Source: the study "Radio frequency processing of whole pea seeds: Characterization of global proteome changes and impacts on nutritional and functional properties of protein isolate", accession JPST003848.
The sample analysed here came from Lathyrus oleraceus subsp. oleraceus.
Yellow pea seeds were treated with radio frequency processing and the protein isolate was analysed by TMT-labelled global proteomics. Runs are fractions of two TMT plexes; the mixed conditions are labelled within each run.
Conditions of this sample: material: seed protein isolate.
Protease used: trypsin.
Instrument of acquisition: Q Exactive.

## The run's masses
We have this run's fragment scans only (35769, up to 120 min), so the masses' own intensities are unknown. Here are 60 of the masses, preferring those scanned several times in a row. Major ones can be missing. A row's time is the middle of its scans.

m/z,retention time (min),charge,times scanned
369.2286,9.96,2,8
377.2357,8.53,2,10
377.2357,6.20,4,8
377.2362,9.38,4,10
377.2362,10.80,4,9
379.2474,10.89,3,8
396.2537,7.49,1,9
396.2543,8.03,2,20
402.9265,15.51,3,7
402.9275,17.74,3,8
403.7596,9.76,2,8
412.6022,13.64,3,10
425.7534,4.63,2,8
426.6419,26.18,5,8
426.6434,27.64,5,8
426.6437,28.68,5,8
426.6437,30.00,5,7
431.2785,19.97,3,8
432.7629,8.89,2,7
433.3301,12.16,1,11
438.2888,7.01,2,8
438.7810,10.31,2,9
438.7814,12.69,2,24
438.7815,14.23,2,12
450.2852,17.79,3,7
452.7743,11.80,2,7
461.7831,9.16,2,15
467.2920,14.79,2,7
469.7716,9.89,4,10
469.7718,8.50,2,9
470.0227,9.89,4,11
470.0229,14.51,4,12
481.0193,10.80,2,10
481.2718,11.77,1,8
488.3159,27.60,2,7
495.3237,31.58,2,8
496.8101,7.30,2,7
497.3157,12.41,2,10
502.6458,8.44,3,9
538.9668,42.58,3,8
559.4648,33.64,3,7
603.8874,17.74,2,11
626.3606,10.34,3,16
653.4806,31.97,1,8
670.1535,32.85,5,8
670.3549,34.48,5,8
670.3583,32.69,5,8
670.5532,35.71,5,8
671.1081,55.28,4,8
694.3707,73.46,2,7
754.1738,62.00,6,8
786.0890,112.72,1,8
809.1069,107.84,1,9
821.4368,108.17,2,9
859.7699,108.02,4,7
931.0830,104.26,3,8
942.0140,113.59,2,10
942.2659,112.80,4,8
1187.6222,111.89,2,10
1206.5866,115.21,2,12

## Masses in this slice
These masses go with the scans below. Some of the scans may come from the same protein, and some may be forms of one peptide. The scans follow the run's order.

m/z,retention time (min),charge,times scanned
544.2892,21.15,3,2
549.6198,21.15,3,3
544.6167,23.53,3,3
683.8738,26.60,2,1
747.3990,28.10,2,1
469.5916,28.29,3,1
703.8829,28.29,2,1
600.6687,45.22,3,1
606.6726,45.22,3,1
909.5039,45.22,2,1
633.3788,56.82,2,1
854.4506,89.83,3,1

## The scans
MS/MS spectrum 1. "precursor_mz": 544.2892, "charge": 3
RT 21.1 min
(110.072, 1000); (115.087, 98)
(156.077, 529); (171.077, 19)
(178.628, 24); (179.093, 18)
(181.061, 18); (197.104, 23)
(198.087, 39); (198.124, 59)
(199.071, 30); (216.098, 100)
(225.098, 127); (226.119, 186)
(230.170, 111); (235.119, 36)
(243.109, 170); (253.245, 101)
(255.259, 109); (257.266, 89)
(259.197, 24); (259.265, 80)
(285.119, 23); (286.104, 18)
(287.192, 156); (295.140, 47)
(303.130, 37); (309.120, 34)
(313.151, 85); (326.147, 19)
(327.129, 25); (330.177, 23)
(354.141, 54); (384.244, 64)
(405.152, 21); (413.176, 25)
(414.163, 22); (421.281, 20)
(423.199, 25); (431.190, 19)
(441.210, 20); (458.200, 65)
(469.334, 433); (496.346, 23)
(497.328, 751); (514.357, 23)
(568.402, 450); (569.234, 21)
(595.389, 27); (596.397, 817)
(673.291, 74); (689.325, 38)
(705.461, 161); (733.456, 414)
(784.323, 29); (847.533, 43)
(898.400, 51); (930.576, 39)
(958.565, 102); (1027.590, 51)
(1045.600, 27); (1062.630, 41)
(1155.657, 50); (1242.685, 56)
Peak annotations: 156.077 is y1+ +H; 243.109 is y2+ +S; 458.200 is y4+ +SQ; 673.291 is y6+ +SQ; 898.400 is y8+ +PQ; 287.192 is b1+ +[+229.1629]-G; 384.244 is b2+ +P; 497.328 is b3+ +L; 596.397 is b4+ +V; 733.456 is b5+ +H; 958.565 is b7+ +PQ; 1045.600 is b8+ +S; 225.098 is y2-H2O+; 354.141 is y3-NH3+; 569.234 is y5-NH3+; 285.119 is y5-NH3++; 784.323 is y7-NH3+; 1027.590 is b8-H2O+; 1155.657 is b9-H2O+; 1242.685 is b10-H2O+; 259.197 is a1+; 469.334 is a3+; 568.402 is a4+; 705.461 is a5+; 930.576 is a7+; 198.087 is internal QS-H2O; 198.124 is internal PQ-CO; 216.098 is internal QS; 226.119 is internal PQ; 235.119 is internal HP; 295.140 is internal PQS-H2O; 303.130 is internal SQS; 313.151 is internal PQS; 431.190 is internal QSQS; 441.210 is internal PQSQ; 110.072 is imm(H); 230.170 is cleaved tag
Assignment: [+229.1629]-GPLVHPQSQSQSH
Certainty: confident
Other contenders: none close
Protein: Legumin K (LEGK, P05693)

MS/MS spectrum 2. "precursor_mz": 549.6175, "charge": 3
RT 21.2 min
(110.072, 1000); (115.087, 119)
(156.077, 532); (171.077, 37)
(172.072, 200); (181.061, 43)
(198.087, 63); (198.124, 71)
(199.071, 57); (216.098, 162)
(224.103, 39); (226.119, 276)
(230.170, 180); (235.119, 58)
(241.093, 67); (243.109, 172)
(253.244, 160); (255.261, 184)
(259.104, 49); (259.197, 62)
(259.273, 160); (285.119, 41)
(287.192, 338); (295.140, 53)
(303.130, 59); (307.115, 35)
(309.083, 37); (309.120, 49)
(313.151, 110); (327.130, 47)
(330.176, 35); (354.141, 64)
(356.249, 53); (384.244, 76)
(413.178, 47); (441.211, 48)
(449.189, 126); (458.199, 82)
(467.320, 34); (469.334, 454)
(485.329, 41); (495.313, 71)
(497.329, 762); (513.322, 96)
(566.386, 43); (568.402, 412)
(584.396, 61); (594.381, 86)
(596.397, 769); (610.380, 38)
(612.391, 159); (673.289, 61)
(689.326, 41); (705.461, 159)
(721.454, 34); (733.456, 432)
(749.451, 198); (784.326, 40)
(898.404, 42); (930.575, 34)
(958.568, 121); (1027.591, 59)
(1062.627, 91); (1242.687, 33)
Against scan 1, this peptide measures about 15.98 Da heavier. The peaks in common include that scan's b2+, b3+, b4+, y1+, y2+, y4+, y6+ and y8+. Moved by the same mass: that scan's b5+ to 749.451.
Peak annotations: 156.077 is y1+ +H; 243.109 is y2+ +S; 458.199 is y4+ +SQ; 673.289 is y6+ +SQ; 898.404 is y8+ +PQ; 287.192 is b1+ +[+229.1629]-G; 384.244 is b2+ +P; 497.329 is b3+ +L; 596.397 is b4+ +V; 749.451 is b5+ +H[+15.9949]; 354.141 is y3-NH3+; 285.119 is y5-NH3++; 784.326 is y7-NH3+; 259.197 is a1+; 356.249 is a2+; 469.334 is a3+; 568.402 is a4+; 721.454 is a5+; 198.087 is internal QS-H2O; 198.124 is internal PQ-CO; 216.098 is internal QS; 226.119 is internal PQ; 295.140 is internal PQS-H2O; 303.130 is internal SQS; 313.151 is internal PQS; 441.211 is internal PQSQ; 110.072 is imm(H); 230.170 is cleaved tag
Assignment: [+229.1629]-GPLVH[+15.9949]PQSQSQSH
Certainty: likely
Other contenders: none close
Protein: Legumin K (LEGK, P05693), if the peptide is right

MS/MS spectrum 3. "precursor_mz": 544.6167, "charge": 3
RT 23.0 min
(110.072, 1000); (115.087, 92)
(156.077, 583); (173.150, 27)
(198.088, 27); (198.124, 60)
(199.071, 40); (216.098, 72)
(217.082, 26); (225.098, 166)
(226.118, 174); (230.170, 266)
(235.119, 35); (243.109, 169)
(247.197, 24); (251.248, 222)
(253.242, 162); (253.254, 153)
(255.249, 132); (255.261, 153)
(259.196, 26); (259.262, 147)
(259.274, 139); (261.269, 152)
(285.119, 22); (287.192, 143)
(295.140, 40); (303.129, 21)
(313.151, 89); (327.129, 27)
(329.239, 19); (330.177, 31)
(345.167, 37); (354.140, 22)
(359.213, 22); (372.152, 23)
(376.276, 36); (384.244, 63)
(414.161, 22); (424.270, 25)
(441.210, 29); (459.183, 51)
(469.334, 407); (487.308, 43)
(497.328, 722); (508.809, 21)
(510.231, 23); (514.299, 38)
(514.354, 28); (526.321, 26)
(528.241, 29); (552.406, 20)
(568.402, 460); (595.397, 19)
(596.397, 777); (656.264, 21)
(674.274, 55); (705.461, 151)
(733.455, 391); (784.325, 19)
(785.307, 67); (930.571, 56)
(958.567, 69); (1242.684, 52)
Compared with scan 1, the neutral mass is about 0.98 Da heavier. Shared peaks include scan 1's b1+, b2+, b3+, b4+, b5+, b7+, y1+ and y2+. Shifted by that mass: scan 1's y4+ to 459.183, y6+ to 674.274.
Peak annotations: 156.077 is y1+ +H; 243.109 is y2+ +S; 372.152 is y3+ +Q[+0.9840]; 459.183 is y4+ +S; 674.274 is y6+ +SQ; 287.192 is b1+ +[+229.1629]-G; 384.244 is b2+ +P; 497.328 is b3+ +L; 596.397 is b4+ +V; 733.455 is b5+ +H; 958.567 is b7+ +PQ; 225.098 is y2-H2O+; 354.140 is y3-H2O+; 285.119 is y5-H2O++; 656.264 is y6-H2O+; 784.325 is y7-H2O+; 785.307 is y7-NH3+; 514.299 is b8-H2O++; 1242.684 is b10-H2O+; 259.196 is a1+; 469.334 is a3+; 568.402 is a4+; 705.461 is a5+; 930.571 is a7+; 198.088 is internal QS-H2O; 198.124 is internal PQ-CO; 199.071 is internal SQ[+0.9840]-H2O; 216.098 is internal QS; 217.082 is internal SQ[+0.9840]; 226.118 is internal PQ; 235.119 is internal HP; 295.140 is internal PQS-H2O; 303.129 is internal SQS; 313.151 is internal PQS; 441.210 is internal PQSQ; 528.241 is internal PQSQS; 110.072 is imm(H); 230.170 is cleaved tag
Assignment: [+229.1629]-GPLVHPQSQSQ[+0.9840]SH
Certainty: confident
Other contenders: none close
Protein: Legumin K (LEGK, P05693)

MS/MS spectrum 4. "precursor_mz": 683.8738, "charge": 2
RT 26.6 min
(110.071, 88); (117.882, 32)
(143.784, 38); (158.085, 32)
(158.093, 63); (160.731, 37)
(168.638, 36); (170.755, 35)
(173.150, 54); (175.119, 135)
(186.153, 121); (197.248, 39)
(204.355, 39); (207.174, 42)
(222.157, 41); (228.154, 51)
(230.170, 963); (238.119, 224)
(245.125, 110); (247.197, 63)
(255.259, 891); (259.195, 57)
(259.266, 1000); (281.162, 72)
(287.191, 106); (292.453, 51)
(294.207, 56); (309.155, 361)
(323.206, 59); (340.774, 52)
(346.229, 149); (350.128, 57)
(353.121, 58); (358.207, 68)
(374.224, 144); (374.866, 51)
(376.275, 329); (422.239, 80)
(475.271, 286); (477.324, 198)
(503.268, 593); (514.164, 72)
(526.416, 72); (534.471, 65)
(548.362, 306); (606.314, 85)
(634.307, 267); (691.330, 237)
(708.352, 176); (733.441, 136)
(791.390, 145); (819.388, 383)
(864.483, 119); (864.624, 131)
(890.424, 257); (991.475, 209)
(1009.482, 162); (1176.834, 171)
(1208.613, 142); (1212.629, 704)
Peak annotations: 376.275 is y1+ +K[+229.1629]; 477.324 is y2+ +T; 548.362 is y3+ +A; 733.441 is y5+ +GQ; 864.483 is y6+ +M; 287.191 is b1+ +[+229.1629]-G; 374.224 is b2+ +S; 503.268 is b3+ +E; 634.307 is b4+ +M; 691.330 is b5+ +G; 819.388 is b6+ +Q; 890.424 is b7+ +A; 991.475 is b8+ +T; 259.195 is a1+; 346.229 is a2+; 475.271 is a3+; 606.314 is a4+; 791.390 is a6+; 230.170 is cleaved tag
Assignment: [+229.1629]-GSEMGQATK[+229.1629]
Certainty: confident
Other contenders: none close
Protein: Uncharacterized protein (KIW84_077064, A0A9D4W108)

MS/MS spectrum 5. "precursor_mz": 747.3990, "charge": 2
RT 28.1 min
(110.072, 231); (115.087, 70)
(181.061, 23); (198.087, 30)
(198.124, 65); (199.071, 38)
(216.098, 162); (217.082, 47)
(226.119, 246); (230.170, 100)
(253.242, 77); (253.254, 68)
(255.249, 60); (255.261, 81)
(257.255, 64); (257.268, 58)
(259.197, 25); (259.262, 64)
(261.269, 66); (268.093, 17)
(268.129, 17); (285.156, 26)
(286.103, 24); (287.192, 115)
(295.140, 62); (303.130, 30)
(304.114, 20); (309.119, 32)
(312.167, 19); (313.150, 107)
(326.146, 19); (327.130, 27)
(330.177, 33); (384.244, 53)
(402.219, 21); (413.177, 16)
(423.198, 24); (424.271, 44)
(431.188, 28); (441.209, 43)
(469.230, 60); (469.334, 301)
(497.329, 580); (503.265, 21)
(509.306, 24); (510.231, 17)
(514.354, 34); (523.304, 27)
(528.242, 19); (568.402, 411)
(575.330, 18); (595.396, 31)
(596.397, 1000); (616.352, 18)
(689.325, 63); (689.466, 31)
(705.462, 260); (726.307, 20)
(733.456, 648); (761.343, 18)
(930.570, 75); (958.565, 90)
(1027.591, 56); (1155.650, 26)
Relative to scan 1, this peptide measures about 137.06 Da lighter. Shared peaks include that scan's b1+, b2+, b3+, b4+, b5+ and b7+. Moved by the same mass: that scan's y8+ to 761.343 (y7+ here).
Peak annotations: 761.343 is y7+; 287.192 is b1+ +[+229.1629]-G; 384.244 is b2+ +P; 497.329 is b3+ +L; 596.397 is b4+ +V; 733.456 is b5+ +H; 958.565 is b7+ +PQ; 523.304 is b8++ +S; 216.098 is y2-H2O+; 217.082 is y2-NH3+; 303.130 is y3-H2O+; 304.114 is y3-NH3+; 431.188 is y4-H2O+; 1027.591 is b8-H2O+; 1155.650 is b9-H2O+; 259.197 is a1+; 469.334 is a3+; 568.402 is a4+; 705.462 is a5+; 930.570 is a7+; 198.124 is internal PQ-CO; 226.119 is internal PQ; 295.140 is internal PQS-H2O; 313.150 is internal PQS; 441.209 is internal PQSQ; 528.242 is internal PQSQS; 110.072 is imm(H); 230.170 is cleaved tag
Assignment: [+229.1629]-GPLVHPQSQSQS
Certainty: confident
Other contenders: none close
Protein: Legumin K (LEGK, P05693)

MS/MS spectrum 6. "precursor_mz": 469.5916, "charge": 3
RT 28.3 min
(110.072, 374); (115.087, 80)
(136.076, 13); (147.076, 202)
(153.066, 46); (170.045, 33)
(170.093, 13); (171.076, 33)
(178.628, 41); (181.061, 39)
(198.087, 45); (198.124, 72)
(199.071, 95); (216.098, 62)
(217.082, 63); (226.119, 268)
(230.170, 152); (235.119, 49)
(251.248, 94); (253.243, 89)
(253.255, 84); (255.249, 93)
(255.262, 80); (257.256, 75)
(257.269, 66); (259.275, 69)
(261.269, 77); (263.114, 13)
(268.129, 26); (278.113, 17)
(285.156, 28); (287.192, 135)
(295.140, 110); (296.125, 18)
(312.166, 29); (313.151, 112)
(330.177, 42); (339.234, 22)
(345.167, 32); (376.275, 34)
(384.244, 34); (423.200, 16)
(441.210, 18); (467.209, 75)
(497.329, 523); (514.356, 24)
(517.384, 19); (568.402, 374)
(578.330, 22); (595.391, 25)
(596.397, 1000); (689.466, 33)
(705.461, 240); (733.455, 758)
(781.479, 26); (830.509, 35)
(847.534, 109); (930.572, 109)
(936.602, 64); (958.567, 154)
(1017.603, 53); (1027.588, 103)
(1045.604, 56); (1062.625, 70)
Compared with scan 5, this peptide measures about 87.03 Da lighter. Recurring here: scan 5's b1+, b2+, b3+, b4+, b5+ and b7+.
Peak annotations: 147.076 is y1+ +Q; 287.192 is b1+ +[+229.1629]-G; 384.244 is b2+ +P; 497.329 is b3+ +L; 596.397 is b4+ +V; 733.455 is b5+ +H; 830.509 is b6+ +P; 958.567 is b7+ +Q; 1045.604 is b8+ +S; 216.098 is y2-H2O+; 217.082 is y2-NH3+; 1027.588 is b8-H2O+; 578.330 is b9-H2O++; 568.402 is a4+; 705.461 is a5+; 930.572 is a7+; 1017.603 is a8+; 198.124 is internal PQ-CO; 226.119 is internal PQ; 235.119 is internal HP; 295.140 is internal PQS-H2O; 313.151 is internal PQS; 441.210 is internal PQSQ; 110.072 is imm(H); 230.170 is cleaved tag
Assignment: [+229.1629]-GPLVHPQSQSQ
Certainty: confident
Other contenders: none close
Protein: Legumin K (LEGK, P05693)

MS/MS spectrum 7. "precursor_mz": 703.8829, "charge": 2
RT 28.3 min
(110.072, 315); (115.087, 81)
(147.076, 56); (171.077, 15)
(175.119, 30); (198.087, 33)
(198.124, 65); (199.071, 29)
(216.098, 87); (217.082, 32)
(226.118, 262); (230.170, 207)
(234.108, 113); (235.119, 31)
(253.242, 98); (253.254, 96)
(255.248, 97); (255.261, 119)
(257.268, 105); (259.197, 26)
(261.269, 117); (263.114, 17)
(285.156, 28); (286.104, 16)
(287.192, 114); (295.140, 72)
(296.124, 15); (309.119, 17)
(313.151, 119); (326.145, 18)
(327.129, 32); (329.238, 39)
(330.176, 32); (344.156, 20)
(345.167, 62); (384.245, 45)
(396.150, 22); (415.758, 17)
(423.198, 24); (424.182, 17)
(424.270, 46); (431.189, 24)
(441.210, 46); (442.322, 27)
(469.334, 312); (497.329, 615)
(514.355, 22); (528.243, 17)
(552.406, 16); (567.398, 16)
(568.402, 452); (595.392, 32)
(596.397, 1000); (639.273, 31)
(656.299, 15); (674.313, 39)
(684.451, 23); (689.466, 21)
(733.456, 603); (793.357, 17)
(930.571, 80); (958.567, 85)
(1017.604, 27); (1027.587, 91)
The same neutral mass as scan 6, at another charge and at about the same time. Shared peaks include that scan's b1+, b2+, b3+, b4+, b5+, b7+ and y1+.
Peak annotations: 147.076 is y1+ +Q; 234.108 is y2+ +S; 674.313 is y6+; 287.192 is b1+ +[+229.1629]-G; 384.245 is b2+ +P; 497.329 is b3+ +L; 596.397 is b4+ +V; 733.456 is b5+ +H; 415.758 is b6++ +P; 958.567 is b7+ +Q; 216.098 is y2-H2O+; 217.082 is y2-NH3+; 344.156 is y3-H2O+; 431.189 is y4-H2O+; 656.299 is y6-H2O+; 793.357 is y7-H2O+; 1027.587 is b8-H2O+; 259.197 is a1+; 469.334 is a3+; 568.402 is a4+; 930.571 is a7+; 198.124 is internal PQ-CO; 226.118 is internal PQ; 235.119 is internal HP; 295.140 is internal PQS-H2O; 313.151 is internal PQS; 441.210 is internal PQSQ; 528.243 is internal PQSQS; 110.072 is imm(H); 230.170 is cleaved tag
Assignment: [+229.1629]-GPLVHPQSQSQ
Certainty: confident
Other contenders: none close
Protein: Legumin K (LEGK, P05693)

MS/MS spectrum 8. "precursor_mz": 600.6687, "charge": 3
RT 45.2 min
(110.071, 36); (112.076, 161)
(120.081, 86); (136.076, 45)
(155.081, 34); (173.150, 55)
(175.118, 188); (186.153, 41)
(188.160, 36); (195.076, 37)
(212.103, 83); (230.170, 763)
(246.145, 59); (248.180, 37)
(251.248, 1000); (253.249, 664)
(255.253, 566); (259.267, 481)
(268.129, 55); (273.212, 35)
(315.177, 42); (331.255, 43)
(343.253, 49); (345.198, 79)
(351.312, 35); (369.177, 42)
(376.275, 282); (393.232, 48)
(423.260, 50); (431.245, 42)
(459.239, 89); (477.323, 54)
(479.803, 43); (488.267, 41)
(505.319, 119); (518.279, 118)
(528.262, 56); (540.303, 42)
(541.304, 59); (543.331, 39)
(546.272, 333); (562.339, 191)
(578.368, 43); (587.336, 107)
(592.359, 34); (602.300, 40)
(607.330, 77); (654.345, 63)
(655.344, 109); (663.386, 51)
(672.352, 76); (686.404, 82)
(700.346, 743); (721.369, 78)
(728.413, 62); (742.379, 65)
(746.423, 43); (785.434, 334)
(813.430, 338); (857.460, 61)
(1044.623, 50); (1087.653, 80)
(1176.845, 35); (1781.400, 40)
Peak annotations: 376.275 is y1+ +K[+229.1629]; 505.319 is y2+ +E; 562.339 is y3+ +G; 663.386 is y4+ +T; 746.423 is y5+ +T[-18.0106]; 345.198 is b1+ +[+229.1629]-D; 459.239 is b2+ +N; 546.272 is b3+ +S; 700.346 is b5+ +PG; 813.430 is b6+ +L; 857.460 is y6-NH3+; 528.262 is b3-H2O+; 431.245 is a2+; 518.279 is a3+; 672.352 is a5+; 785.434 is a6+; 230.170 is cleaved tag
Assignment: [+229.1629]-DNSPGLLQT[-18.0106]TGEK[+229.1629]
Certainty: probable
Other contenders: none close
Protein: Uncharacterized protein (KIW84_077064, A0A9D4W108)

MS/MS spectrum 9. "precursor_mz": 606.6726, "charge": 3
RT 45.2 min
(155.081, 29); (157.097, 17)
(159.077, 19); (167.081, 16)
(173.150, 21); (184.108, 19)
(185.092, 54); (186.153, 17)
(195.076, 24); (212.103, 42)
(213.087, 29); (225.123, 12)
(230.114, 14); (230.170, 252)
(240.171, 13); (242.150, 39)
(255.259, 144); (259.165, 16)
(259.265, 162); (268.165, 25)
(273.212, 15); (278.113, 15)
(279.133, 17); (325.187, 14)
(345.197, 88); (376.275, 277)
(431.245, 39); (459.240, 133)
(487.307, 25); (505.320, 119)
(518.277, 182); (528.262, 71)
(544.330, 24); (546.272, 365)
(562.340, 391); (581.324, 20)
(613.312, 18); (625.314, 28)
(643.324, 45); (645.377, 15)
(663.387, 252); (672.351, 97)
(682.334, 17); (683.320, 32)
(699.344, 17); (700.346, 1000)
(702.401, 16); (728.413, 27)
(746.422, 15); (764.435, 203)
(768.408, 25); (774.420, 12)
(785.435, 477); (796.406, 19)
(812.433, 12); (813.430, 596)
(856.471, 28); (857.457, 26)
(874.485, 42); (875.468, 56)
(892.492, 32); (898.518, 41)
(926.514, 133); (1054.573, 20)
Compared with scan 8, this peptide measures about 18.01 Da heavier. Recurring here: that scan's b2+, b3+, b5+, b6+, y1+, y2+, y3+ and y4+. Shifted by that mass: scan 8's y5+ to 764.435.
Peak annotations: 376.275 is y1+ +K[+229.1629]; 505.320 is y2+ +E; 562.340 is y3+ +G; 663.387 is y4+ +T; 764.435 is y5+ +T; 892.492 is y6+ +Q; 345.197 is b1+ +[+229.1629]-D; 459.240 is b2+ +N; 546.272 is b3+ +S; 643.324 is b4+ +P; 700.346 is b5+ +G; 813.430 is b6+ +L; 926.514 is b7+ +L; 1054.573 is b8+ +Q; 487.307 is y2-H2O+; 544.330 is y3-H2O+; 645.377 is y4-H2O+; 746.422 is y5-H2O+; 874.485 is y6-H2O+; 875.468 is y6-NH3+; 528.262 is b3-H2O+; 625.314 is b4-H2O+; 682.334 is b5-H2O+; 683.320 is b5-NH3+; 796.406 is b6-NH3+; 431.245 is a2+; 518.277 is a3+; 672.351 is a5+; 785.435 is a6+; 898.518 is a7+; 155.081 is internal PG; 157.097 is internal SP-CO; 159.077 is internal TG; 167.081 is internal SP-H2O; 185.092 is internal SP; 212.103 is internal QT-H2O; 230.114 is internal QT; 242.150 is internal LQ; 268.165 is internal PGL; 230.170 is cleaved tag
Assignment: [+229.1629]-DNSPGLLQTTGEK[+229.1629]
Certainty: confident
Other contenders: none close
Protein: Uncharacterized protein (KIW84_077064, A0A9D4W108)

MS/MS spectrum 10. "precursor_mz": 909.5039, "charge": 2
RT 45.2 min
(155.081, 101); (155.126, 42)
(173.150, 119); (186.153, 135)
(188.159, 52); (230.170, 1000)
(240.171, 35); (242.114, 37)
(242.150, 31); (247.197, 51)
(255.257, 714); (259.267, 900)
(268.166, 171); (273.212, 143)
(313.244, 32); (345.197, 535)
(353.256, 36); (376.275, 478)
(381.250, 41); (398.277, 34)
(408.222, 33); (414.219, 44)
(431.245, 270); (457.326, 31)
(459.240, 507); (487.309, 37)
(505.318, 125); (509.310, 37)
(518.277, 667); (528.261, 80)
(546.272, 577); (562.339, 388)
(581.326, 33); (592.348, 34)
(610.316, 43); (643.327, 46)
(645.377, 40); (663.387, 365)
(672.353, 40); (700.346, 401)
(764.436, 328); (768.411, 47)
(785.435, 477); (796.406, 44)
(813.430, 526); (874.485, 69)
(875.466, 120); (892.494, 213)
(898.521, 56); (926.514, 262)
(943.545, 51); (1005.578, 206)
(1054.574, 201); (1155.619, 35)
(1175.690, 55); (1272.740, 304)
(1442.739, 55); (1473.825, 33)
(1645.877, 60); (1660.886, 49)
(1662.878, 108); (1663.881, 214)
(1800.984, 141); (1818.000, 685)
Same neutral mass as scan 9, at another charge and at about the same time. Shared peaks include scan 9's b7+, b8+, y1+, y2+, y3+, y4+, y5+ and y6+.
Peak annotations: 376.275 is y1+ +K[+229.1629]; 505.318 is y2+ +E; 562.339 is y3+ +G; 663.387 is y4+ +T; 764.436 is y5+ +T; 892.494 is y6+ +Q; 1005.578 is y7+ +L; 1175.690 is y9+ +GL; 1272.740 is y10+ +P; 345.197 is b1+ +[+229.1629]-D; 459.240 is b2+ +N; 546.272 is b3+ +S; 643.327 is b4+ +P; 700.346 is b5+ +G; 813.430 is b6+ +L; 926.514 is b7+ +L; 1054.574 is b8+ +Q; 1155.619 is b9+ +T; 1442.739 is b12+ +TGE; 487.309 is y2-H2O+; 645.377 is y4-H2O+; 874.485 is y6-H2O+; 875.466 is y6-NH3+; 528.261 is b3-H2O+; 796.406 is b6-NH3+; 431.245 is a2+; 518.277 is a3+; 672.353 is a5+; 785.435 is a6+; 898.521 is a7+; 1818.000 is prec+; 155.081 is internal PG; 242.114 is internal SPG; 242.150 is internal LQ; 268.166 is internal PGL; 381.250 is internal PGLL; 509.310 is internal PGLLQ; 230.170 is cleaved tag
Assignment: [+229.1629]-DNSPGLLQTTGEK[+229.1629]
Certainty: confident
Other contenders: none close
Protein: Uncharacterized protein (KIW84_077064, A0A9D4W108)

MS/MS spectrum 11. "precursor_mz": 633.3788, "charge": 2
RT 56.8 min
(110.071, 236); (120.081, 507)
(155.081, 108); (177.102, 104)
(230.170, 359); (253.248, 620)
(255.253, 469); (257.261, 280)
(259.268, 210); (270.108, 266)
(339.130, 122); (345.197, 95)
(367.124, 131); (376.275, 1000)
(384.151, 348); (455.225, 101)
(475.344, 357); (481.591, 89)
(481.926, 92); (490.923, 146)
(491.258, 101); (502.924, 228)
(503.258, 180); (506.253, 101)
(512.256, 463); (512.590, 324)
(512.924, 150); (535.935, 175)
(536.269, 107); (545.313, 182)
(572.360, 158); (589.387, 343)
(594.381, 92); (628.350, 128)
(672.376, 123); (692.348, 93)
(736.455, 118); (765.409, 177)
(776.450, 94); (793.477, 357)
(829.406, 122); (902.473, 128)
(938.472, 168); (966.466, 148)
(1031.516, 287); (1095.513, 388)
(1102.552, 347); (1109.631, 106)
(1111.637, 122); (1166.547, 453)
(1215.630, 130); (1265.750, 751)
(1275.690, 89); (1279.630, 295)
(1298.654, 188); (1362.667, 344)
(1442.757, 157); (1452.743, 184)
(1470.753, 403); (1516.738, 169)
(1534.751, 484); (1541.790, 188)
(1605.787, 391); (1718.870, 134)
Peak annotations: 376.275 is y1+ +K[+229.1629]; 594.381 is y3+ +FA; 345.197 is b1+ +[+229.1629]-D; 672.376 is b4+ +LVD; 1265.750 is prec+; 120.081 is imm(F); 230.170 is cleaved tag
Assignment: [+229.1629]-DLVDFAK[+229.1629]
Certainty: probable
Other contenders: none close
Protein: Uncharacterized protein (KIW84_052546, A0A9D4WMY0)

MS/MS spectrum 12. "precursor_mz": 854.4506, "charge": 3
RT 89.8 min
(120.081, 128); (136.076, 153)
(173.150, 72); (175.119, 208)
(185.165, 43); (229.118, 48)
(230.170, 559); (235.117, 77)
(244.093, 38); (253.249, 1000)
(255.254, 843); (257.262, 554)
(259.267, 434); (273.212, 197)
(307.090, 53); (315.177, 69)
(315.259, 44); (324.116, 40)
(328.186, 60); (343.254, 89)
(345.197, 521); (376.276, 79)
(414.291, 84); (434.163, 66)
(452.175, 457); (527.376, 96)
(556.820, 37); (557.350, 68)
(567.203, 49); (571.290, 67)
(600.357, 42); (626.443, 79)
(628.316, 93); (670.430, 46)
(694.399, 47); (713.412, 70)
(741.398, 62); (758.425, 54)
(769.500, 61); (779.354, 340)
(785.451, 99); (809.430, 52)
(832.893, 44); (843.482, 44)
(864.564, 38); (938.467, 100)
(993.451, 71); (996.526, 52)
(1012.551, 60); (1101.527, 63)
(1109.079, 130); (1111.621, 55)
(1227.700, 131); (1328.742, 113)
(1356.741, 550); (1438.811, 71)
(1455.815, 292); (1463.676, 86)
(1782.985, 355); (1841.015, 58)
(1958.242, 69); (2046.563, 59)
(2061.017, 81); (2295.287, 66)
Peak annotations: 175.119 is y1+ +R; 324.116 is y2+ +C[+45.9877]; 452.175 is y3+ +Q; 567.203 is y4+ +D; 779.354 is y6+ +LV; 993.451 is y8+ +VD; 1463.676 is y12+; 1109.079 is y17++; 345.197 is b1+ +[+229.1629]-D; 571.290 is b3+ +PE; 628.316 is b4+ +G; 741.398 is b5+ +L; 1227.700 is b7+ +K[+229.1629]E; 1356.741 is b8+ +E; 1455.815 is b9+ +V; 1782.985 is b12+ +IVD; 307.090 is y2-NH3+; 434.163 is y3-H2O+; 1328.742 is a8+; 328.186 is internal IVD; 230.170 is cleaved tag
Assignment: [+229.1629]-DPEGLK[+229.1629]EEVIVDLVDQC[+45.9877]R
Certainty: probable
Other contenders: none close
Protein: Uncharacterized protein (KIW84_052546, A0A9D4WMY0)

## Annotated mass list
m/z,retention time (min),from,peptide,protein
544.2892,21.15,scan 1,[+229.1629]-GPLVHPQSQSQSH,LEGK
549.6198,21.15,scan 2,[+229.1629]-GPLVH[+15.9949]PQSQSQSH (uncertain),"LEGK, if the peptide is right"
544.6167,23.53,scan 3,[+229.1629]-GPLVHPQSQSQ[+0.9840]SH,LEGK
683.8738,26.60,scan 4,[+229.1629]-GSEMGQATK[+229.1629],Uncharacterized protein (A0A9D4W108)
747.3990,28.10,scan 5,[+229.1629]-GPLVHPQSQSQS,LEGK
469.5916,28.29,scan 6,[+229.1629]-GPLVHPQSQSQ,LEGK
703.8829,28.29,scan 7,[+229.1629]-GPLVHPQSQSQ,LEGK
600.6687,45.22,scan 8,[+229.1629]-DNSPGLLQT[-18.0106]TGEK[+229.1629],Uncharacterized protein (A0A9D4W108)
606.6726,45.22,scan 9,[+229.1629]-DNSPGLLQTTGEK[+229.1629],Uncharacterized protein (A0A9D4W108)
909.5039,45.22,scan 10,[+229.1629]-DNSPGLLQTTGEK[+229.1629],Uncharacterized protein (A0A9D4W108)
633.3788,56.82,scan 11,[+229.1629]-DLVDFAK[+229.1629],Uncharacterized protein (A0A9D4WMY0)
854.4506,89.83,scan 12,[+229.1629]-DPEGLK[+229.1629]EEVIVDLVDQC[+45.9877]R,Uncharacterized protein (A0A9D4WMY0)

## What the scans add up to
- Scans 1, 3, 5, 6 and 7: 3 peptides of Legumin K (LEGK, P05693). These scans cover residues 338-350 of its 350 residues. Scan 2 may belong here too.
- Scans 4, 8, 9 and 10: 2 peptides of Uncharacterized protein (KIW84_077064, A0A9D4W108). These scans cover residues 83-91 and 99-111 of its 144 residues.
- Scans 11 and 12: 2 peptides of Uncharacterized protein (KIW84_052546, A0A9D4WMY0). These scans cover residues 208-225 and 489-495 of its 508 residues.